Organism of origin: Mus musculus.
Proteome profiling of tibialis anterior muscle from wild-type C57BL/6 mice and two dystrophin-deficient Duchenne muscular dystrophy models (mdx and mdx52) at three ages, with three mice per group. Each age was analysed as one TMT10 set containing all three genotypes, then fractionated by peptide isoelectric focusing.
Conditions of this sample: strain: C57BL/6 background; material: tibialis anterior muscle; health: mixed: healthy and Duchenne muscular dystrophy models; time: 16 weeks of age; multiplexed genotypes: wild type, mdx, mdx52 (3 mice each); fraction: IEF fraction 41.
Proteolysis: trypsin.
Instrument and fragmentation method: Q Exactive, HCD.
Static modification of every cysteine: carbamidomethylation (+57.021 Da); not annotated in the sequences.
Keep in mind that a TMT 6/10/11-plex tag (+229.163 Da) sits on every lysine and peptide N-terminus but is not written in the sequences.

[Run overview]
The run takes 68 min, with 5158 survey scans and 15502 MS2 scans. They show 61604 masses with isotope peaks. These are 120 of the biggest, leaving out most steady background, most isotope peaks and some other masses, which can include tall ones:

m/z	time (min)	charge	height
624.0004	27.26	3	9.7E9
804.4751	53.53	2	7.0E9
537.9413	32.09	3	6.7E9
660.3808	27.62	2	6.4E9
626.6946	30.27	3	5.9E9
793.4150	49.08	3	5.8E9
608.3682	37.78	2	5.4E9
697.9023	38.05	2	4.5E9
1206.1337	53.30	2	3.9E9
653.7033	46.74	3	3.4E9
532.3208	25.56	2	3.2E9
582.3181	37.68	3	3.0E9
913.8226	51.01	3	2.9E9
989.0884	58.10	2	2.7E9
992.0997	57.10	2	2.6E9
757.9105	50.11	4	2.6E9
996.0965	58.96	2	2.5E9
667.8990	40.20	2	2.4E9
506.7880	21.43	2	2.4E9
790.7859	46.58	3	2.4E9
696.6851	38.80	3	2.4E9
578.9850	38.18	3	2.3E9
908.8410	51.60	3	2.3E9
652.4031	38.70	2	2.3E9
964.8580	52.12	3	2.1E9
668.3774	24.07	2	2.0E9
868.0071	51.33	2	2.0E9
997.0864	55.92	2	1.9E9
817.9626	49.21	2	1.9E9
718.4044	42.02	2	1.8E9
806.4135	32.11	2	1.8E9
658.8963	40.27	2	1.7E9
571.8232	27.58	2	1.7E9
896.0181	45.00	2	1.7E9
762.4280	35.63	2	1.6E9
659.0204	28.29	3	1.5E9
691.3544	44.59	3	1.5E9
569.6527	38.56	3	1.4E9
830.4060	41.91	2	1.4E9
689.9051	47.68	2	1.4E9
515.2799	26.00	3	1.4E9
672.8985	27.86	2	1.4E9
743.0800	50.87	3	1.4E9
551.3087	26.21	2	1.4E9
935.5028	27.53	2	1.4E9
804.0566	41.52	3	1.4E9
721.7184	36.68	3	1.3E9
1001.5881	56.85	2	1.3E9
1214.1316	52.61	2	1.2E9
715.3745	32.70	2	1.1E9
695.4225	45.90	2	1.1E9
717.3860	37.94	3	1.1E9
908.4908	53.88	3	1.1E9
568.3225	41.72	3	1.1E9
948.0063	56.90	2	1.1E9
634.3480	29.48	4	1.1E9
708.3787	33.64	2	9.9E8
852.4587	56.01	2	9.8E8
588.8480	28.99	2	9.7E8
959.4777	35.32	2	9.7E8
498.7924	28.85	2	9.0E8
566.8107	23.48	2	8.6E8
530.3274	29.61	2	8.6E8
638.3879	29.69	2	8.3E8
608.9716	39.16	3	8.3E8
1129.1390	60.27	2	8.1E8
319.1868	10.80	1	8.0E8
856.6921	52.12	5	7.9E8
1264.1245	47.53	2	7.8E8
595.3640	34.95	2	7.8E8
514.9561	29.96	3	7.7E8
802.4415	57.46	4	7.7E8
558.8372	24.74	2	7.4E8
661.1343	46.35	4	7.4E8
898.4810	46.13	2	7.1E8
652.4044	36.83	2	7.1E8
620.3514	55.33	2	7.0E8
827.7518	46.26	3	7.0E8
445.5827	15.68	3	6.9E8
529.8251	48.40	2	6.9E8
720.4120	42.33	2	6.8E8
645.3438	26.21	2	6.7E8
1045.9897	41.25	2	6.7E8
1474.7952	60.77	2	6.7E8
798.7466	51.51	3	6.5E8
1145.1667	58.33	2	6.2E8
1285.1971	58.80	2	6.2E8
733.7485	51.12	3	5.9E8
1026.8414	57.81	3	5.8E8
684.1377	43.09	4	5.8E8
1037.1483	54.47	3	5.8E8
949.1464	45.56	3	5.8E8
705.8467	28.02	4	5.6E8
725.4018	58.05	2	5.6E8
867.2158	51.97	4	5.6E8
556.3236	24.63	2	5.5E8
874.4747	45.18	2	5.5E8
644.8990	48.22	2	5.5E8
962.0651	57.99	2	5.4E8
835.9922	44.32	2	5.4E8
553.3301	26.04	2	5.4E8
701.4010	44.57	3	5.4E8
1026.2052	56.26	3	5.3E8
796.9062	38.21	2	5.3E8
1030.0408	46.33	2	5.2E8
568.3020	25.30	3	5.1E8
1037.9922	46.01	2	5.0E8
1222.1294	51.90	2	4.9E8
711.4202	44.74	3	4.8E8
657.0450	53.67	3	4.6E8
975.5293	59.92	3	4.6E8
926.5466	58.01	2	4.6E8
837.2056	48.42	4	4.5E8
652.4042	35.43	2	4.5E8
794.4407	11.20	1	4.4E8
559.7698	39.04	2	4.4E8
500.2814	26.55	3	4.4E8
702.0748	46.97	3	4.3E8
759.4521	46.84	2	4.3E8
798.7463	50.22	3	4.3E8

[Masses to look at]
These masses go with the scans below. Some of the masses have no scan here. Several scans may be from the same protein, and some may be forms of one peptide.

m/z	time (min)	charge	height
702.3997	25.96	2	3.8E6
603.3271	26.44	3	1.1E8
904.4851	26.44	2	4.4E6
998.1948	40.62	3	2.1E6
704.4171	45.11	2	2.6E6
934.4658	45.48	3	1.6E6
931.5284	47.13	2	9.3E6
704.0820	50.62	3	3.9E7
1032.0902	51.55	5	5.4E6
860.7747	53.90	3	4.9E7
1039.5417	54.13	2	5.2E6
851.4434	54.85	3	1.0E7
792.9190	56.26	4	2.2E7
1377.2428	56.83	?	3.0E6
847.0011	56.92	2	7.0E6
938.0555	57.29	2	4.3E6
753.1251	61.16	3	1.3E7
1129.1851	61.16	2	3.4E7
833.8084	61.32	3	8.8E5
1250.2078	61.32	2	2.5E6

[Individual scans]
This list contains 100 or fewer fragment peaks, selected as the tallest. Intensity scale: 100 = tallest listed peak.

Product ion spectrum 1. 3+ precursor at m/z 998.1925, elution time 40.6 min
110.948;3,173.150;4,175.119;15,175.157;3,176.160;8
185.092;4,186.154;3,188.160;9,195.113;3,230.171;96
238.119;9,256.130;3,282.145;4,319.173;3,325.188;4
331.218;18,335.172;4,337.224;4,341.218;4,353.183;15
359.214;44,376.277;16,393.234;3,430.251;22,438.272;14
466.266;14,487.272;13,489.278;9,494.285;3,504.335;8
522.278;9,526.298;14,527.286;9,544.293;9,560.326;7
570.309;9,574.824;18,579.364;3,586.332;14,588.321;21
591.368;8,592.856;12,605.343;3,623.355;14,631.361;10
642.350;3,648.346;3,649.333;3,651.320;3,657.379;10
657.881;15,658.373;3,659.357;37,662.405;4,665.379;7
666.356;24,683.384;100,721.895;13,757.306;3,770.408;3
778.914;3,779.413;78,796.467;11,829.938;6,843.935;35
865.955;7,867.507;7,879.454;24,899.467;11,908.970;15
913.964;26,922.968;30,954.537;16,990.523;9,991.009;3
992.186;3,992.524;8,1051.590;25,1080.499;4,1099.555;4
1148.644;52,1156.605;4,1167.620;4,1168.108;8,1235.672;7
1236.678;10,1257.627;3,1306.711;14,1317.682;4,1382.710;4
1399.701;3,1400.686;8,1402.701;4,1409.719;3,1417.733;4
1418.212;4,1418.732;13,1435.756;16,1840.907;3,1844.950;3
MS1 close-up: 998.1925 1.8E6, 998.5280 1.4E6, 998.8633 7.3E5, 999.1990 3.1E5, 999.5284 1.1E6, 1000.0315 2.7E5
Matched peaks: y1 at 175.119, internal SP at 185.092, internal PP at 195.113, intact tag at 230.171, internal ASP-18 at 238.119, internal ASP at 256.130, internal SPP at 282.145, y3 at 319.173, internal PGLG at 325.188, a1 at 331.218, internal ASPP at 353.183, b1 at 359.214, b2 at 430.251, internal PPSAL at 466.266, b3 at 487.272, y5 at 489.278, y11^2 at 526.298, a4 at 560.326, b4-18 at 570.309, y12^2 at 574.824, y6 at 586.332, b4 at 588.321, b8^2 at 592.856, a5 at 631.361, b9^2 at 657.379, b9^2 M+1 at 657.881, b5 at 659.357, y7-18 at 665.379, y7-17 at 666.356, y7 at 683.384, b10^2 at 721.895, b11-18^2 at 770.408, b11^2 at 779.413, y8 at 796.467, b12^2 at 843.935, y9 at 867.507, b13^2 at 879.454, internal PAKEED at 899.467, b14-18^2 at 913.964, b14^2 at 922.968, y10 at 954.537, precursor-18^3 at 992.186, precursor-17^3 at 992.524, y11 at 1051.590, y12 at 1148.644, y21^2 at 1167.620, y13 at 1235.672, y13 M+1 at 1236.678, y14 at 1306.711, y25^2 at 1317.682, b25^2 at 1409.719, y15-18 at 1417.733, y15-17 at 1418.732, y15 at 1435.756
Best candidate: EAGTAPAKEEDEASPPSALPPGLGSR
Certainty: 0.99
From: MyBP-C slow (Mybpc1, G0YZM8)

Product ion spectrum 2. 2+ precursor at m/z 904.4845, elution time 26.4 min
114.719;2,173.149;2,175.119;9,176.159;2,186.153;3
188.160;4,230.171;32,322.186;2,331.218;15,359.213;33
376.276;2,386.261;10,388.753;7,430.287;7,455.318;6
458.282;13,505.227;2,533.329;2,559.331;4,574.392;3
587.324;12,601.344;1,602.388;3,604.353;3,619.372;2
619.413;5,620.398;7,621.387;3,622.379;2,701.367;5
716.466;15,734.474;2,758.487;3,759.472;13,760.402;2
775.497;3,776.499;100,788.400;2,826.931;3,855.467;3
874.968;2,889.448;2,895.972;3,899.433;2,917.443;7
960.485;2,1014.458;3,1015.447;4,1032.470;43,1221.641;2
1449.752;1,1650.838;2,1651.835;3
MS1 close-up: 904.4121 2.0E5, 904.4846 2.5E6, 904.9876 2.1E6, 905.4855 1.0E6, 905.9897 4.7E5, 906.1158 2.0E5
Matched peaks: y1 at 175.119, intact tag at 230.171, y2 at 322.186, a1 at 331.218, b1 at 359.213, a2 at 430.287, internal PK at 455.318, b2 at 458.282, a3 at 559.331, b3 at 587.324, internal PKF at 602.388, b4 at 701.367, y4-18 at 758.487, y4-17 at 759.472, a5 at 760.402, y4 at 776.499, b5 at 788.400, a6 at 889.448, precursor-17^2 at 895.972, b6-18 at 899.433, b6 at 917.443, b7-18 at 1014.458, b7-17 at 1015.447, b7 at 1032.470, y8 at 1221.641, y10 at 1449.752
Best candidate: EVENSEDPKFR
Certainty: 0.99
From: Vinculin (Vcl, Q64727)

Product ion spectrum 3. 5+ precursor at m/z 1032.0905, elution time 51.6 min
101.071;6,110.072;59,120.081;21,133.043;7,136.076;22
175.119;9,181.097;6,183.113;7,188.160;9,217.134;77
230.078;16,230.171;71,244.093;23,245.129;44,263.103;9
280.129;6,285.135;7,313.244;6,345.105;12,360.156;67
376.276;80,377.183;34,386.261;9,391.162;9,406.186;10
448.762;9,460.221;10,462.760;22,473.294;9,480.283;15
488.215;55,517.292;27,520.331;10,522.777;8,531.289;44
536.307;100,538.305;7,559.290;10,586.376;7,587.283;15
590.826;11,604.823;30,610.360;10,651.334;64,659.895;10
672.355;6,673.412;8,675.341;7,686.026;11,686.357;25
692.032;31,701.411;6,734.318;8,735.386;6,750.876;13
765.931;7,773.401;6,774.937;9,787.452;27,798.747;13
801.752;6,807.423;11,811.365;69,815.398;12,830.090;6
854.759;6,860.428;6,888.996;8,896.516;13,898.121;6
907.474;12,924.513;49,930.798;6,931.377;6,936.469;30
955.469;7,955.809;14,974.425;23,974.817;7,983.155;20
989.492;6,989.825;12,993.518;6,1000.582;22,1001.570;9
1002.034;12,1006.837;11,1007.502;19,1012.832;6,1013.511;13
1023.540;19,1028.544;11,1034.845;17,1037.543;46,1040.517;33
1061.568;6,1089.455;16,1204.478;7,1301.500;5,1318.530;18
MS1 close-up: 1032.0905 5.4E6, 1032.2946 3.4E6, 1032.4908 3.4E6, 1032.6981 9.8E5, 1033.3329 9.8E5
Matched peaks: imm. Q at 101.071, imm. H at 110.072, imm. F at 120.081, imm. C(cam) at 133.043, imm. Y at 136.076, internal PF-28 at 217.134, internal ND at 230.078, intact tag at 230.171, internal DQ at 244.093, internal PF at 245.129, internal FD at 263.103, internal HF at 285.135, internal NDD at 345.105, internal PFD at 360.156, y1 at 376.276, b2 at 386.261, internal FDQ at 391.162, y4^2 at 406.186, b7^2 at 462.760, b3 at 473.294, internal PFDQ at 488.215, b8-17^2 at 522.777, b8^2 at 531.289, y2 at 536.307, b4 at 586.376, internal PFDQV at 587.283, b9^2 at 604.823, y3 at 651.334, b5 at 673.412, b10^2 at 686.357, b14^3 at 692.032, internal PFTCLD at 734.318, b11^2 at 750.876, b16^3 at 773.401, b6 at 787.452, y4 at 811.365, b12^2 at 815.398, b18^3 at 860.428, a7 at 896.516, b19^3 at 898.121, b7 at 924.513, b20^3 at 936.469, b21^3 at 955.469, b21^3 M+1 at 955.809, y5 at 974.425, b23^3 at 1012.832, b14-18^2 at 1028.544, b14^2 at 1037.543, b8 at 1061.568, y6 at 1089.455, y7 at 1204.478, y8-17 at 1301.500, y8 at 1318.530
Best candidate: GVSLSNHHFYEESKPFTCLDGTATIPFDQVNDDYCDCK as its M+2 isotope
Certainty: 0.85
Other contenders: GVSLSNHHFYEESKPFTCLDGTATIPFDQ(+0.98)VNDDYCDCK as its M+1 isotope [0.10]
Deamidation and a 13C precursor both add about 1 Da.
From: Glucosidase 2 subunit beta (Prkcsh, O08795)

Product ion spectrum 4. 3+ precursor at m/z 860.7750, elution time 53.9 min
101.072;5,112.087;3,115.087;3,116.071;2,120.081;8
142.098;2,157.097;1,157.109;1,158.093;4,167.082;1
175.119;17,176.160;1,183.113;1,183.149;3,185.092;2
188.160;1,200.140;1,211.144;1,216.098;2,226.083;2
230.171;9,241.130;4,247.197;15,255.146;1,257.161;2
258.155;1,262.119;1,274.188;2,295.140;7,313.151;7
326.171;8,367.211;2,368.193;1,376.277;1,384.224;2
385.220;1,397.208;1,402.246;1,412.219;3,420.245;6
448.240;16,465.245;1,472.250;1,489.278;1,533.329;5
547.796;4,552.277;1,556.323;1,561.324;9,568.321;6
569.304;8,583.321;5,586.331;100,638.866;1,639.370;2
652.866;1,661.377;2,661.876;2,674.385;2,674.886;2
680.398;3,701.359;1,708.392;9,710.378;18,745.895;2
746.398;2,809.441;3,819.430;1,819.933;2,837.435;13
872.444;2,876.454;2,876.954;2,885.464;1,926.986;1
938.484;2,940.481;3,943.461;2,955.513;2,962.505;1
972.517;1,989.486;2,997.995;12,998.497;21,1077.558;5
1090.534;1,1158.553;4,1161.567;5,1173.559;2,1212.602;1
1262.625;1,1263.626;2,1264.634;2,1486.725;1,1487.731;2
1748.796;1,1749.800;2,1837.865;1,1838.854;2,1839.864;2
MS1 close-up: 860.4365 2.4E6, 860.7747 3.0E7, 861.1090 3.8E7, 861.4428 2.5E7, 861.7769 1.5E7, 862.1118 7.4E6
Matched peaks: imm. Q at 101.072, imm. R-17 at 112.087, imm. F at 120.081, internal PS-28 at 157.097, y1-18 at 157.109, y1-17 at 158.093, internal PS-18 at 167.082, y1 at 175.119, internal PL-28 at 183.149, internal PS at 185.092, internal PL at 211.144, internal SQ at 216.098, intact tag at 230.171, y2-17 at 257.161, internal TR at 258.155, internal FN at 262.119, y2 at 274.188, internal PSQ-18 at 295.140, internal PSQ at 313.151, internal PLD at 326.171, y3-17 at 385.220, internal PLDA at 397.208, y3 at 402.246, internal PSQV at 412.219, a1 at 420.245, b1 at 448.240, y4-17 at 472.250, y4 at 489.278, a2 at 533.329, b6^2 at 547.796, b2 at 561.324, y5-18 at 568.321, y5-17 at 569.304, y5 at 586.331, b8^2 at 652.866, a3 at 680.398, y6 at 701.359, b3 at 708.392, b9^2 at 710.378, b10^2 at 745.895, b10^2 M+1 at 746.398, a4 at 809.441, b11^2 at 819.430, b11^2 M+1 at 819.933, b4 at 837.435, y15^2 at 872.444, b12^2 at 876.454, b12^2 M+1 at 876.954, b5 at 938.484, b13^2 at 940.481, y8 at 943.461, b14-17^2 at 989.486, b14^2 at 997.995, b14^2 M+1 at 998.497, b6-17 at 1077.558, y9 at 1090.534, y10 at 1161.567, y13 at 1486.725, y13 M+1 at 1487.731
Best candidate: W(+31.99)LFETRPLDAFNQDPSQVR
Certainty: 0.90
From: Xin actin-binding repeat-containing protein 1 (Xirp1, O70373)

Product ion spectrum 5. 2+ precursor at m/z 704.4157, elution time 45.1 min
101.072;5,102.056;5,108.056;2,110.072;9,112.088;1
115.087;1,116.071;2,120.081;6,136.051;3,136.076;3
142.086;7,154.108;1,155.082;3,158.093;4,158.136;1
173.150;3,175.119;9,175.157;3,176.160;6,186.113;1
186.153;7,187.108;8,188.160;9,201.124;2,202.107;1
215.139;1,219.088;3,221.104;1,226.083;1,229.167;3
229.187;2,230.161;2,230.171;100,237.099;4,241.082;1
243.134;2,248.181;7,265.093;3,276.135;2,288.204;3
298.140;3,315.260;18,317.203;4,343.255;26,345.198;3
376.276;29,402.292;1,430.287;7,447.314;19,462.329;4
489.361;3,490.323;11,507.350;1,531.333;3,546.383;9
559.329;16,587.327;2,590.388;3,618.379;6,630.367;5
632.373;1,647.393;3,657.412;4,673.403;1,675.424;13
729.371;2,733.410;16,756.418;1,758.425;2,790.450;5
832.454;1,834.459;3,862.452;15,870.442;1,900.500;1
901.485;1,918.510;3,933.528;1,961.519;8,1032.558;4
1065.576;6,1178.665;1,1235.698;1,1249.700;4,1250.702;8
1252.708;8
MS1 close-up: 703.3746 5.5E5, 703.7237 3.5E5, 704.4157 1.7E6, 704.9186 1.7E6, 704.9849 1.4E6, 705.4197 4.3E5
Matched peaks: imm. Q at 101.072, imm. E at 102.056, imm. F at 120.081, intact tag at 230.171, internal FQ at 276.135, a1 at 315.260, b1 at 343.255, y1 at 376.276, y2-17 at 430.287, y2 at 447.314, a2 at 462.329, b2 at 490.323, y3 at 546.383, a3 at 590.388, b3 at 618.379, y4-18 at 657.412, y4 at 675.424, b4 at 733.410, y5 at 790.450, a5 at 834.459, b5 at 862.452, y6-18 at 900.500, y6-17 at 901.485, y6 at 918.510, a6 at 933.528, b6 at 961.519, b7 at 1032.558, y7 at 1065.576
Best candidate: LFQDEVAK
Certainty: 0.99
From: Plectin (Plec, Q9QXS1)

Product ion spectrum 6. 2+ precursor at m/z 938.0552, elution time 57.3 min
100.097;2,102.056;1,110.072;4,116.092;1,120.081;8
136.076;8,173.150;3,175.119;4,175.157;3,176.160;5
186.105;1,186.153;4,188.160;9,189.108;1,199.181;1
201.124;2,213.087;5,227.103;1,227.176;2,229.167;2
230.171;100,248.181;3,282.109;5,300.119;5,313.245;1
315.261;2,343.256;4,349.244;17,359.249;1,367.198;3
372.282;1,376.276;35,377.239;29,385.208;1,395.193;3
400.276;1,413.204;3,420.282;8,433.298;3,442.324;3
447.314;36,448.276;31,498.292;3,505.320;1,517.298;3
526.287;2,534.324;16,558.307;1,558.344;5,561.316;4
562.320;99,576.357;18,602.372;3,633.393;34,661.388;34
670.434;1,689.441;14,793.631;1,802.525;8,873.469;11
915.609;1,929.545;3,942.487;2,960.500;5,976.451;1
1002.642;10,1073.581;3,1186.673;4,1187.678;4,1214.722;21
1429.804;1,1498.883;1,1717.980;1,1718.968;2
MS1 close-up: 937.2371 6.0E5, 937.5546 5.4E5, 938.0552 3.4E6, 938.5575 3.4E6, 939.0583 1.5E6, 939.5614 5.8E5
Matched peaks: imm. E at 102.056, imm. F at 120.081, internal IL-28 at 199.181, internal SI at 201.124, internal PD at 213.087, internal IL at 227.176, intact tag at 230.171, internal PDS-18 at 282.109, internal PDS at 300.119, a1 at 349.244, y1-17 at 359.249, y1 at 376.276, b1 at 377.239, internal PDSI at 413.204, a2 at 420.282, y2 at 447.314, b2 at 448.276, internal PDSIL at 526.287, a3 at 534.324, y3-18 at 558.344, b3 at 562.320, y3 at 576.357, a4 at 633.393, b4 at 661.388, y4 at 689.441, y5 at 802.525, b6 at 873.469, y6 at 915.609, precursor-17^2 at 929.545, b7-18 at 942.487, b7 at 960.500, y7 at 1002.642, b8 at 1073.581, b9 at 1186.673, b9 M+1 at 1187.678, y9 at 1214.722, y12 at 1498.883
Best candidate: FANVPDSILLEAK
Certainty: 0.99
From: Pogo transposable element with ZNF domain (Pogz, Q8BZH4)

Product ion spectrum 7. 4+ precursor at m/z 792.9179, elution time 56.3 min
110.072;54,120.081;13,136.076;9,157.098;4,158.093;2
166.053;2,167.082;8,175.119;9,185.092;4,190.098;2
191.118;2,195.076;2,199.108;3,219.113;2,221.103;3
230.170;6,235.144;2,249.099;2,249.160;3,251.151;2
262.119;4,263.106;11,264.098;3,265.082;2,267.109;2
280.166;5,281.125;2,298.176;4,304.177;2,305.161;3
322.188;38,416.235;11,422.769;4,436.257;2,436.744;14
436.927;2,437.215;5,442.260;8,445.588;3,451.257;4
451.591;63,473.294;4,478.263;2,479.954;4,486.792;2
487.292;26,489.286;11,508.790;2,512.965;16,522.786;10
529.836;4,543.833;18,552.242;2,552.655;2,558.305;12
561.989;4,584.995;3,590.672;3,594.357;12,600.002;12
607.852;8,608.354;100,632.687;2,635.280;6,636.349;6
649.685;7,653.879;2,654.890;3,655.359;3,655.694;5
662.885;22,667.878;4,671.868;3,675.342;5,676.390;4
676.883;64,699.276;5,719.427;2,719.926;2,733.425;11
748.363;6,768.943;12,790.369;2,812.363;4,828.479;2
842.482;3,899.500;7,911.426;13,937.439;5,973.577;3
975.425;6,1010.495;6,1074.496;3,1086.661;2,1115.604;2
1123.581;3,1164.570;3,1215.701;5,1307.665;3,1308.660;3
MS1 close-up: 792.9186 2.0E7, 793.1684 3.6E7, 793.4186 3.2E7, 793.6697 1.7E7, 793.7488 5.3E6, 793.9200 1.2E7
Matched peaks: imm. H at 110.072, imm. F at 120.081, imm. Y at 136.076, internal PS-28 at 157.098, y1-17 at 158.093, internal PS-18 at 167.082, y1 at 175.119, internal PS at 185.092, y3^2 at 219.113, intact tag at 230.170, internal EH-18 at 249.099, internal HI at 251.151, internal FN at 262.119, internal EH at 267.109, internal PSL-18 at 280.166, internal PSL at 298.176, y2-18 at 304.177, y2-17 at 305.161, y2 at 322.188, b2 at 416.235, b4^2 at 422.769, y3 at 437.215, b8^3 at 451.591, internal DK at 473.294, b5^2 at 487.292, b9^3 at 489.286, b10^3 at 512.965, b6^2 at 543.833, y4 at 552.242, b11^3 at 561.989, b12^3 at 600.002, b7^2 at 608.354, y5-64 at 635.280, b8-18^2 at 667.878, b8^2 at 676.883, y5 at 699.276, b9^2 at 733.425, y6-64 at 748.363, b10^2 at 768.943, y6 at 812.363, b11^2 at 842.482, b12^2 at 899.500, y7-64 at 911.426, b5 at 973.577, y7 at 975.425, y8-64 at 1010.495, y8 at 1074.496, b6 at 1086.661, y9-64 at 1123.581, b7 at 1215.701, y11-64 at 1307.665, y11-64 M+1 at 1308.660
Best candidate: ADKAELEHIAFNPSLVYLM(+15.99)DDFR
Certainty: 0.99
From: Collagen alpha-3(VI) chain (Col6a3, E9PWQ3)

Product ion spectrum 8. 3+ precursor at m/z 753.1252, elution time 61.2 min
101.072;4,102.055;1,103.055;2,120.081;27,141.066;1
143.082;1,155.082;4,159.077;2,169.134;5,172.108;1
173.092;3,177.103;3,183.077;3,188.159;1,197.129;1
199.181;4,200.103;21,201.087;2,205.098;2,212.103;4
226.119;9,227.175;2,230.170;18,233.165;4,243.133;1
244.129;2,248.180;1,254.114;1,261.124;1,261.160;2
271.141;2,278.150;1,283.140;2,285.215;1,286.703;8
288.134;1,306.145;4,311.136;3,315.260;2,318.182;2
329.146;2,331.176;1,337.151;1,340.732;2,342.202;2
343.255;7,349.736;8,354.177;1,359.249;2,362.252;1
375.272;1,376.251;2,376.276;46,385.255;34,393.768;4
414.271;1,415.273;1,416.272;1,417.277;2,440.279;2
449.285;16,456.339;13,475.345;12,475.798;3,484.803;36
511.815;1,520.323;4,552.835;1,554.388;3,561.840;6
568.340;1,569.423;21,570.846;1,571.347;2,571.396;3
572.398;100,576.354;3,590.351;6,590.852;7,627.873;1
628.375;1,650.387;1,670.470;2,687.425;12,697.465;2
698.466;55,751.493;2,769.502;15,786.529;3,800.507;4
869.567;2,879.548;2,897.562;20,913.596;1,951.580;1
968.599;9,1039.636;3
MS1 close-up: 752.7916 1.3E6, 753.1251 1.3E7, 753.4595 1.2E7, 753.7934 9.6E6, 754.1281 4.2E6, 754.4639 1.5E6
Matched peaks: imm. Q at 101.072, imm. E at 102.055, imm. F at 120.081, internal TG-18 at 141.066, internal AA at 143.082, internal AT-18 at 155.082, internal TG at 159.077, internal PV-28 at 169.134, internal AQ-28 at 172.108, internal AT at 173.092, internal GF-28 at 177.103, internal EA-18 at 183.077, internal PV at 197.129, internal LL-28 at 199.181, internal AQ at 200.103, internal EA at 201.087, internal GF at 205.098, internal AAT-18 at 226.119, internal LL at 227.175, intact tag at 230.170, internal FL-28 at 233.165, internal LE at 243.133, internal AAT at 244.129, internal FL at 261.160, internal AQA at 271.141, y3^2 at 286.703, internal TGF-18 at 288.134, internal TGF at 306.145, internal EAQ-18 at 311.136, a1 at 315.260, internal GFL at 318.182, internal EAQ at 329.146, internal LLD at 342.202, b1 at 343.255, y1-17 at 359.249, y1 at 376.276, b2 at 456.339, y2 at 475.345, y3-18 at 554.388, b3 at 569.423, y3 at 572.398, a4 at 670.470, y4 at 687.425, b4 at 698.466, b5-18 at 751.493, b5 at 769.502, y5 at 800.507, a6 at 869.567, b6-18 at 879.548, b6 at 897.562, y6 at 913.596, b7-17 at 951.580, b7 at 968.599, b8 at 1039.636
Best candidate: LLLEAQAATGFLLDPVK
Certainty: 0.99
From: Plectin (Plec, Q9QXS1)

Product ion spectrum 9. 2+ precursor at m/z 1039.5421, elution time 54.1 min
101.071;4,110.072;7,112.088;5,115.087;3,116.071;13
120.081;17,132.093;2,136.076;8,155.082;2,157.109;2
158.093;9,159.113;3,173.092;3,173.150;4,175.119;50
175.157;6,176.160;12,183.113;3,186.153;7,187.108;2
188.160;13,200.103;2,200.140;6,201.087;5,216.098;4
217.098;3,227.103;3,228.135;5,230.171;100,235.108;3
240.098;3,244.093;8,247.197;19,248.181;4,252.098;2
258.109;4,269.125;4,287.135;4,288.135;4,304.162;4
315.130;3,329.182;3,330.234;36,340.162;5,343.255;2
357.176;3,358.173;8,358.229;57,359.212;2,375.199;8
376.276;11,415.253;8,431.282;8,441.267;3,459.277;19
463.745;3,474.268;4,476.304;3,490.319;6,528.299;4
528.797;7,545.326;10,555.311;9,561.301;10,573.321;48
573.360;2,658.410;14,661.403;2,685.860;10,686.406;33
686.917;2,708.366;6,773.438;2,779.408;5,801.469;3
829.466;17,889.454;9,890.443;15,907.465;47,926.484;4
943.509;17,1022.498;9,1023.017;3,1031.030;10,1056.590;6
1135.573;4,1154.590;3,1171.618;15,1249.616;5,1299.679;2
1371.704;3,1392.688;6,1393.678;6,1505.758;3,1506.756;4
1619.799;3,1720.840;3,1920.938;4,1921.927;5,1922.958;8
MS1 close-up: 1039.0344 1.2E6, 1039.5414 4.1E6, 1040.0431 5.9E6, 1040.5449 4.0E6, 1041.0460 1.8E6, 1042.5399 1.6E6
Matched peaks: imm. Q at 101.071, imm. R-17 at 112.088, imm. F at 120.081, y1-18 at 157.109, y1-17 at 158.093, internal SV-28 at 159.113, internal AE-28 at 173.092, y1 at 175.119, internal SV at 187.108, internal QA at 200.103, internal NL-28 at 200.140, internal AE at 201.087, internal TN at 216.098, internal FS-18 at 217.098, internal NL at 228.135, intact tag at 230.171, internal FS at 235.108, internal E(+14.02)N-18 at 240.098, internal DQ at 244.093, internal E(+14.02)N at 258.109, y2-17 at 287.135, y2 at 304.162, internal DQA at 315.130, internal TNL at 329.182, a1 at 330.234, internal LDQ at 357.176, y3-17 at 358.173, b1 at 358.229, y3 at 375.199, a2 at 431.282, b2-18 at 441.267, b2 at 459.277, y4 at 474.268, a3 at 545.326, b3-18 at 555.311, y5 at 561.301, b3 at 573.321, a4 at 658.410, b4 at 686.406, y6 at 708.366, y7 at 779.408, a5 at 801.469, b5 at 829.466, y8-18 at 889.454, y8-17 at 890.443, y8 at 907.465, b6-17 at 926.484, b6 at 943.509, y9 at 1022.498, precursor-17^2 at 1031.030, b7 at 1056.590, y10 at 1135.573, b8-17 at 1154.590, b8 at 1171.618, y11 at 1249.616, b9 at 1299.679, y12 at 1392.688, y13 at 1505.758, y13 M+1 at 1506.756, y14 at 1619.799, y15 at 1720.840
Best candidate: QTNLE(+14.02)NLDQAFSVAER
Certainty: 0.90
From: Plectin (Plec, Q9QXS1)

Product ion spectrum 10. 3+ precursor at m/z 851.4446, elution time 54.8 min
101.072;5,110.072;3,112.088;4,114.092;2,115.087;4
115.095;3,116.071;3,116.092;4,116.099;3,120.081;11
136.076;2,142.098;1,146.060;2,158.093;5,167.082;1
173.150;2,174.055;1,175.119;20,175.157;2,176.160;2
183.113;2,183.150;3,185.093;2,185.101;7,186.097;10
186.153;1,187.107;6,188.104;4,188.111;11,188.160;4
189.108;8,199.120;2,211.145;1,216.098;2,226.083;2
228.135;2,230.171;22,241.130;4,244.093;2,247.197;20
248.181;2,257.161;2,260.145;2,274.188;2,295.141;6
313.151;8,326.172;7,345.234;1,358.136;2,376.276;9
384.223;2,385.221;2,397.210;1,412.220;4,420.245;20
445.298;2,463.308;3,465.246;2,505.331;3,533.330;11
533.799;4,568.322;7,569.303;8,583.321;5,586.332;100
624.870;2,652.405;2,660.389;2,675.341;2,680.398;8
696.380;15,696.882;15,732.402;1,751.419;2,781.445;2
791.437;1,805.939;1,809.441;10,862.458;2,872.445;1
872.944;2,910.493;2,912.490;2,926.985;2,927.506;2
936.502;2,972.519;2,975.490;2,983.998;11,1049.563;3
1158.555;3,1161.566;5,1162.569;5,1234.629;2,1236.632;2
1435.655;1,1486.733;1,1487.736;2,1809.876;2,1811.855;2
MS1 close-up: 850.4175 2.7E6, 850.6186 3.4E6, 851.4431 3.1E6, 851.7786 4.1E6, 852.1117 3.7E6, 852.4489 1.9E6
Compared with scan 4, the neutral mass is about 27.99 Da lighter. The peaks in common include that scan's y1, y2, y5, y10, y13 and y15^2. Shifted by that mass: scan 4's b1 to 420.245, b2 to 533.330, b3 to 680.398, b4 to 809.441, b5 to 910.493.
Matched peaks: imm. Q at 101.072, imm. R-17 at 112.088, imm. F at 120.081, y1-17 at 158.093, internal PS-18 at 167.082, y1 at 175.119, internal PL-28 at 183.150, internal PS at 185.093, internal SQ-28 at 188.104, internal PL at 211.145, internal SQ at 216.098, internal QV at 228.135, intact tag at 230.171, internal QD at 244.093, y2-17 at 257.161, y2 at 274.188, internal PSQ-18 at 295.141, internal PSQ at 313.151, internal PLD at 326.172, internal NQD at 358.136, y3-17 at 385.221, internal PLDA at 397.210, internal PSQV at 412.220, b1 at 420.245, a2 at 505.331, b2 at 533.330, b6^2 at 533.799, y5-18 at 568.322, y5-17 at 569.303, y5 at 586.332, a3 at 652.405, b3 at 680.398, b9^2 at 696.380, b9^2 M+1 at 696.882, a4 at 781.445, b4-18 at 791.437, b4 at 809.441, b12^2 at 862.458, y15^2 at 872.445, y15^2 M+1 at 872.944, b5 at 910.493, b14-17^2 at 975.490, b14^2 at 983.998, b6-17 at 1049.563, y10 at 1161.566, y10 M+1 at 1162.569, y13 at 1486.733, y13 M+1 at 1487.736
Best candidate: W(+3.99)LFETRPLDAFNQDPSQVR
Certainty: 0.90
From: Xin actin-binding repeat-containing protein 1 (Xirp1, O70373)

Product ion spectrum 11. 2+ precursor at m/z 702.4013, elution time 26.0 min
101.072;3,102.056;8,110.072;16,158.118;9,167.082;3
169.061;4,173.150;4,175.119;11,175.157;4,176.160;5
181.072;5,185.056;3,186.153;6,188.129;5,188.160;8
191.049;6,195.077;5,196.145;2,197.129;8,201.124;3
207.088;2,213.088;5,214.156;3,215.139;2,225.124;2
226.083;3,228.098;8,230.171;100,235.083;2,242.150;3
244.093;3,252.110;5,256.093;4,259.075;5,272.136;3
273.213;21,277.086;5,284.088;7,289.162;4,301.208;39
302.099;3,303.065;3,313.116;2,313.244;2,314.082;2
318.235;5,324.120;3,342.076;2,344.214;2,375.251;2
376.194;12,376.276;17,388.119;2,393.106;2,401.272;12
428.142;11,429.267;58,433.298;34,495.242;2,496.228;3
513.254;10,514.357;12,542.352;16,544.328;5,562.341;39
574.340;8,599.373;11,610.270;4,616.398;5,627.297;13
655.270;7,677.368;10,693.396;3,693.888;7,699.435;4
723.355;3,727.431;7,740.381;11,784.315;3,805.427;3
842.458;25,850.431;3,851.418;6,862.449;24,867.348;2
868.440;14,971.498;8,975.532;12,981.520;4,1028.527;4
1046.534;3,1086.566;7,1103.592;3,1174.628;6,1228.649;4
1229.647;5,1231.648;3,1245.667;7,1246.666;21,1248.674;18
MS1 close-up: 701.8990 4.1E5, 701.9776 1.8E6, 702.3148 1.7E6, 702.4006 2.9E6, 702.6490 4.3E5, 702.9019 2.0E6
Matched peaks: imm. Q at 101.072, imm. E at 102.056, internal QL-28 at 214.156, intact tag at 230.171, internal QL at 242.150, internal QD at 244.093, a1 at 273.213, internal DEG-18 at 284.088, b1 at 301.208, internal DEG at 302.099, y1 at 376.276, a2 at 401.272, b2 at 429.267, y2 at 433.298, a3 at 514.357, b3 at 542.352, y3-18 at 544.328, y3 at 562.341, b4 at 599.373, y4 at 677.368, precursor-18^2 at 693.396, precursor-17^2 at 693.888, a5 at 699.435, b5 at 727.431, y5 at 805.427, b6 at 842.458, y6 at 862.449, b7 at 971.498, y7 at 975.532, b8 at 1028.527, y8-17 at 1086.566, y8 at 1103.592
Best candidate: AQLGQDEGK
Certainty: 0.99
From: Histidine--tRNA ligase, cytoplasmic (Hars1, Q61035)

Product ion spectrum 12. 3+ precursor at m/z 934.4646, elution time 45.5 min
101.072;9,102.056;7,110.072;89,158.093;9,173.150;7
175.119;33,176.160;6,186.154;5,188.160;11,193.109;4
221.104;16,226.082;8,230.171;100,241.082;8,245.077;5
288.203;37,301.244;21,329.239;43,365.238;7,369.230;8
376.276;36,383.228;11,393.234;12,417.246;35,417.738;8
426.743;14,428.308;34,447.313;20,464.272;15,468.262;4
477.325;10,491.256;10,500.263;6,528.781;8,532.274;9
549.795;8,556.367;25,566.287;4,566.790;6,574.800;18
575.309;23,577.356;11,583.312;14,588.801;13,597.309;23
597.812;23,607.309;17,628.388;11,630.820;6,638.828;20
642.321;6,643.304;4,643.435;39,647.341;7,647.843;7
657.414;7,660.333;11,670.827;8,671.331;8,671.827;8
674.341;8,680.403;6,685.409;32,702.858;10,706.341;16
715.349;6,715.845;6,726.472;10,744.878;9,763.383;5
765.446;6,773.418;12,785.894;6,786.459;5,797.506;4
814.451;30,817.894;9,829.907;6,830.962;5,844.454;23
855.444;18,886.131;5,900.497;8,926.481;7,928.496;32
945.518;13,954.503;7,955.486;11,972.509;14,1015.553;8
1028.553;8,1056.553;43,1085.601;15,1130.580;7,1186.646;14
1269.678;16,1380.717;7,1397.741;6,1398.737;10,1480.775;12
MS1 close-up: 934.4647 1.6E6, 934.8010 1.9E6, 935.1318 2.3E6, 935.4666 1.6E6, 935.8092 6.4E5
Matched peaks: imm. Q at 101.072, imm. E at 102.056, imm. H at 110.072, y1-17 at 158.093, y1 at 175.119, intact tag at 230.171, internal DE at 245.077, y2 at 288.203, a1 at 301.244, b1 at 329.239, y3 at 417.246, b2 at 428.308, y4 at 532.274, b3 at 556.367, b8-17^2 at 588.801, b8^2 at 597.309, b8^2 M+1 at 597.812, y5-18 at 642.321, y5-17 at 643.304, a4 at 657.414, y5 at 660.333, b9^2 at 670.827, b9^2 M+1 at 671.331, b9^2 M+2 at 671.827, b4 at 685.409, y6 at 773.418, a5 at 786.459, b5 at 814.451, y7 at 844.454, a6 at 900.497, b6 at 928.496, y8-18 at 954.503, y8-17 at 955.486, y8 at 972.509, a7 at 1028.553, b7 at 1056.553, y9 at 1085.601, y10 at 1186.646, y11-64 at 1269.678, y12-64 at 1397.741, y12-64 M+1 at 1398.737
Best candidate: VVQEENQHM(+15.99)QM(+15.99)TIQALQDELR
Certainty: 0.99
From: ELKS/Rab6-interacting/CAST family member 1 (Erc1, Q99MI1)

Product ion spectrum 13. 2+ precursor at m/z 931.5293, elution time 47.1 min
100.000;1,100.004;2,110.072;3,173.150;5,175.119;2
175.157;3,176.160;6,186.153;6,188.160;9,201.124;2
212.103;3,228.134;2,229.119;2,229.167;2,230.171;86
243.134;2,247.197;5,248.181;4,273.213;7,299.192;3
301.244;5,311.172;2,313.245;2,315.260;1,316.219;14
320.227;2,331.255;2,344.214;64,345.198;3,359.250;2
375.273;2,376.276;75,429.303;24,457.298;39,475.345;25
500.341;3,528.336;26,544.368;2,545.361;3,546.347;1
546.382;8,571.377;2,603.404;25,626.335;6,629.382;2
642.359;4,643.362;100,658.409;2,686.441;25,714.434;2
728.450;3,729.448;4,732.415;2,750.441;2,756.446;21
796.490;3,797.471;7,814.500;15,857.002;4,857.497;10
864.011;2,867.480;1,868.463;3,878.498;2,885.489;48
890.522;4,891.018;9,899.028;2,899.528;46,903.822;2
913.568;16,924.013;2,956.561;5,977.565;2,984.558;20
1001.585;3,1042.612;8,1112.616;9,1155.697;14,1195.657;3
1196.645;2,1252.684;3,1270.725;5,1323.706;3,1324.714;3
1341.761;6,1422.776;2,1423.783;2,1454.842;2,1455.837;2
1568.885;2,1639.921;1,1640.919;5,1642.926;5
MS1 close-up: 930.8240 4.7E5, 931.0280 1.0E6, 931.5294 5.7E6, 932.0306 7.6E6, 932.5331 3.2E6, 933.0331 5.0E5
Matched peaks: internal DL-28 at 201.124, internal VQ at 228.134, internal DL at 229.119, intact tag at 230.171, internal LE at 243.134, a1 at 316.219, b1 at 344.214, y1-17 at 359.250, y1 at 376.276, a2 at 429.303, b2 at 457.298, y2 at 475.345, a3 at 500.341, b3 at 528.336, y3 at 546.382, y4 at 603.404, b4-17 at 626.335, b4 at 643.362, y5-64 at 686.441, a5 at 728.450, y5 at 750.441, b5 at 756.446, y6-64 at 814.500, a6 at 857.497, b6-18 at 867.480, b6-17 at 868.463, y6 at 878.498, b6 at 885.489, precursor-64^2 at 899.528, y7-64 at 913.568, a7 at 956.561, y7 at 977.565, b7 at 984.558, y8-64 at 1042.612, b8 at 1112.616, y9-64 at 1155.697, b9-64 at 1195.657, y10-64 at 1270.725, b11-64 at 1323.706, b11-64 M+1 at 1324.714, y11-64 at 1341.761, b12-64 at 1422.776, b12-64 M+1 at 1423.783, y12-64 at 1454.842, y12-64 M+1 at 1455.837
Best candidate: NLADLEVQM(+15.99)GAVK
Certainty: 0.99
From: ATP-binding cassette sub-family C member 9 (Abcc9, P70170)

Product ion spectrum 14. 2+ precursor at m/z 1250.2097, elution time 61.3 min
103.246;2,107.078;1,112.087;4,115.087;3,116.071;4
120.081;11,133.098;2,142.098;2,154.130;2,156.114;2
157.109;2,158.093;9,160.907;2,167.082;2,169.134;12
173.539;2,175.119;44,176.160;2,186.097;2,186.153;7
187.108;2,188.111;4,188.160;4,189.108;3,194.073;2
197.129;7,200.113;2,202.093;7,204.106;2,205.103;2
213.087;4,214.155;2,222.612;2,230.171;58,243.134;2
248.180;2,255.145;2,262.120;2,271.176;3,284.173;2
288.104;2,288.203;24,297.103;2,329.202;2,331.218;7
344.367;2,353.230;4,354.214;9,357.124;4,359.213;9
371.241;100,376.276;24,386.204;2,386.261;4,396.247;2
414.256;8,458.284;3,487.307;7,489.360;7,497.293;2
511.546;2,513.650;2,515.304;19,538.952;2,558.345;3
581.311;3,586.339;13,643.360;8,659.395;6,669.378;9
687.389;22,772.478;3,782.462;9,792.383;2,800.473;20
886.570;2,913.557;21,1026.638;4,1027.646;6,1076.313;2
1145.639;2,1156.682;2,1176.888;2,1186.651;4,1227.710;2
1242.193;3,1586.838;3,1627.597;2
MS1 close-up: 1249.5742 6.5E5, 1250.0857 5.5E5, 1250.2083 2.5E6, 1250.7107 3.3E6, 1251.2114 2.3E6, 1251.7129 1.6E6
Matched peaks: imm. R-17 at 112.087, imm. F at 120.081, y1-18 at 157.109, y1-17 at 158.093, internal PV-28 at 169.134, y1 at 175.119, internal PV at 197.129, internal DP at 213.087, intact tag at 230.171, internal LE at 243.134, y3-18 at 353.230, y3-17 at 354.214, y3 at 371.241, a2 at 386.261, b2-18 at 396.247, b2 at 414.256, a3 at 487.307, b3-18 at 497.293, b3 at 515.304, a4 at 558.345, b4 at 586.339, a5 at 659.395, b5-18 at 669.378, b5 at 687.389, a6 at 772.478, b6-18 at 782.462, b6 at 800.473, b7 at 913.557, b8 at 1026.638, y11 at 1145.639
Best candidate: PSTATLLLEAQAATGFLVDPVR
Certainty: 0.90
From: Plectin (Plec, Q9QXS1)

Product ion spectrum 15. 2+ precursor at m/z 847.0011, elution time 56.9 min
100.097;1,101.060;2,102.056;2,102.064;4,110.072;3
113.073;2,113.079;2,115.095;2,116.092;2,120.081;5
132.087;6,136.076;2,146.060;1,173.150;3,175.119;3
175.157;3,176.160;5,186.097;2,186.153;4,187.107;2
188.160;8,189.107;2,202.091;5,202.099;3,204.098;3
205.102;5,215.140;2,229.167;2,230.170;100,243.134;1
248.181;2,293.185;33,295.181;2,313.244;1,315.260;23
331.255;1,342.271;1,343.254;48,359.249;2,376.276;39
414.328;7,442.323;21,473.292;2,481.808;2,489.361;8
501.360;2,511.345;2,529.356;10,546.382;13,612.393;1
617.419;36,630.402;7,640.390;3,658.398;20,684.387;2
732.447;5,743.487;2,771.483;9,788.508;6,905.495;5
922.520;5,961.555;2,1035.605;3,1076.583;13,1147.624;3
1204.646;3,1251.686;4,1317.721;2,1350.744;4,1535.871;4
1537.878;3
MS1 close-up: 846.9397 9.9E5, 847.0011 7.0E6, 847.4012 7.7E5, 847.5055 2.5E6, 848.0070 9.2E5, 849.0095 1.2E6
Matched peaks: imm. E at 102.056, internal VS at 187.107, internal EL-28 at 215.140, intact tag at 230.170, internal EL at 243.134, a1 at 315.260, b1 at 343.254, y1-17 at 359.249, y1 at 376.276, a2 at 414.328, b2 at 442.323, y2 at 489.361, a3 at 501.360, b3-18 at 511.345, b3 at 529.356, y3 at 546.382, y4 at 617.419, a4 at 630.402, b4-18 at 640.390, b4 at 658.398, y5 at 732.447, a5 at 743.487, b5 at 771.483, y6-17 at 905.495, y6 at 922.520, b6 at 961.555, y7 at 1035.605, b7 at 1076.583, b8 at 1147.624, b9 at 1204.646, y9 at 1251.686, b10 at 1317.721, y10 at 1350.744
Best candidate: LVSELW(+3.99)DAGIK
Certainty: 0.90
From: Histidine--tRNA ligase, cytoplasmic (Hars1, Q61035)

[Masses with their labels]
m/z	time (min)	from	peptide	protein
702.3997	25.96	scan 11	AQLGQDEGK	Hars1
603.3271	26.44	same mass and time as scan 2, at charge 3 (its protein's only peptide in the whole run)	EVENSEDPKFR	Vcl (rests on one peptide)
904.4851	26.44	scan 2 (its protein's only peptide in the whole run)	EVENSEDPKFR	Vcl (rests on one peptide)
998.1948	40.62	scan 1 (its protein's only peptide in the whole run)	EAGTAPAKEEDEASPPSALPPGLGSR	Mybpc1 (rests on one peptide)
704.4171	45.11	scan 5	LFQDEVAK	Plec
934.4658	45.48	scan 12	VVQEENQHM(+15.99)QM(+15.99)TIQALQDELR	Erc1
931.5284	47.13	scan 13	NLADLEVQM(+15.99)GAVK	Abcc9
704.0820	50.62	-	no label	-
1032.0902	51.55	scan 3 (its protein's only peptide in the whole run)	GVSLSNHHFYEESKPFTCLDGTATIPFDQVNDDYCDCK as its M+2 isotope	Prkcsh (rests on one peptide)
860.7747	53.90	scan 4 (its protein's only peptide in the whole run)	W(+31.99)LFETRPLDAFNQDPSQVR	Xirp1 (rests on one peptide)
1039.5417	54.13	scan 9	QTNLE(+14.02)NLDQAFSVAER	Plec
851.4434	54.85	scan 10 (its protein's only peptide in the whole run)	W(+3.99)LFETRPLDAFNQDPSQVR	Xirp1 (rests on one peptide)
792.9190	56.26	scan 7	ADKAELEHIAFNPSLVYLM(+15.99)DDFR	Col6a3
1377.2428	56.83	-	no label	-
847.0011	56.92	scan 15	LVSELW(+3.99)DAGIK	Hars1
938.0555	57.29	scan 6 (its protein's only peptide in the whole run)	FANVPDSILLEAK	Pogz (rests on one peptide)
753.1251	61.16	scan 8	LLLEAQAATGFLLDPVK	Plec
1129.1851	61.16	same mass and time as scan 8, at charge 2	LLLEAQAATGFLLDPVK	Plec
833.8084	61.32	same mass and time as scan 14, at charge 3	PSTATLLLEAQAATGFLVDPVR	Plec
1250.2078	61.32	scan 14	PSTATLLLEAQAATGFLVDPVR	Plec

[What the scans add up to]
- Scans 5, 8, 9 and 14: 4 peptides of Plectin (Plec, Q9QXS1). These scans cover residues 361-376, 2664-2671, 3526-3547 and 3866-3882 of its 4691 residues.
- Scans 11 and 15: 2 peptides of Histidine--tRNA ligase, cytoplasmic (Hars1, Q61035). These scans cover residues 43-51 and 427-437 of its 509 residues.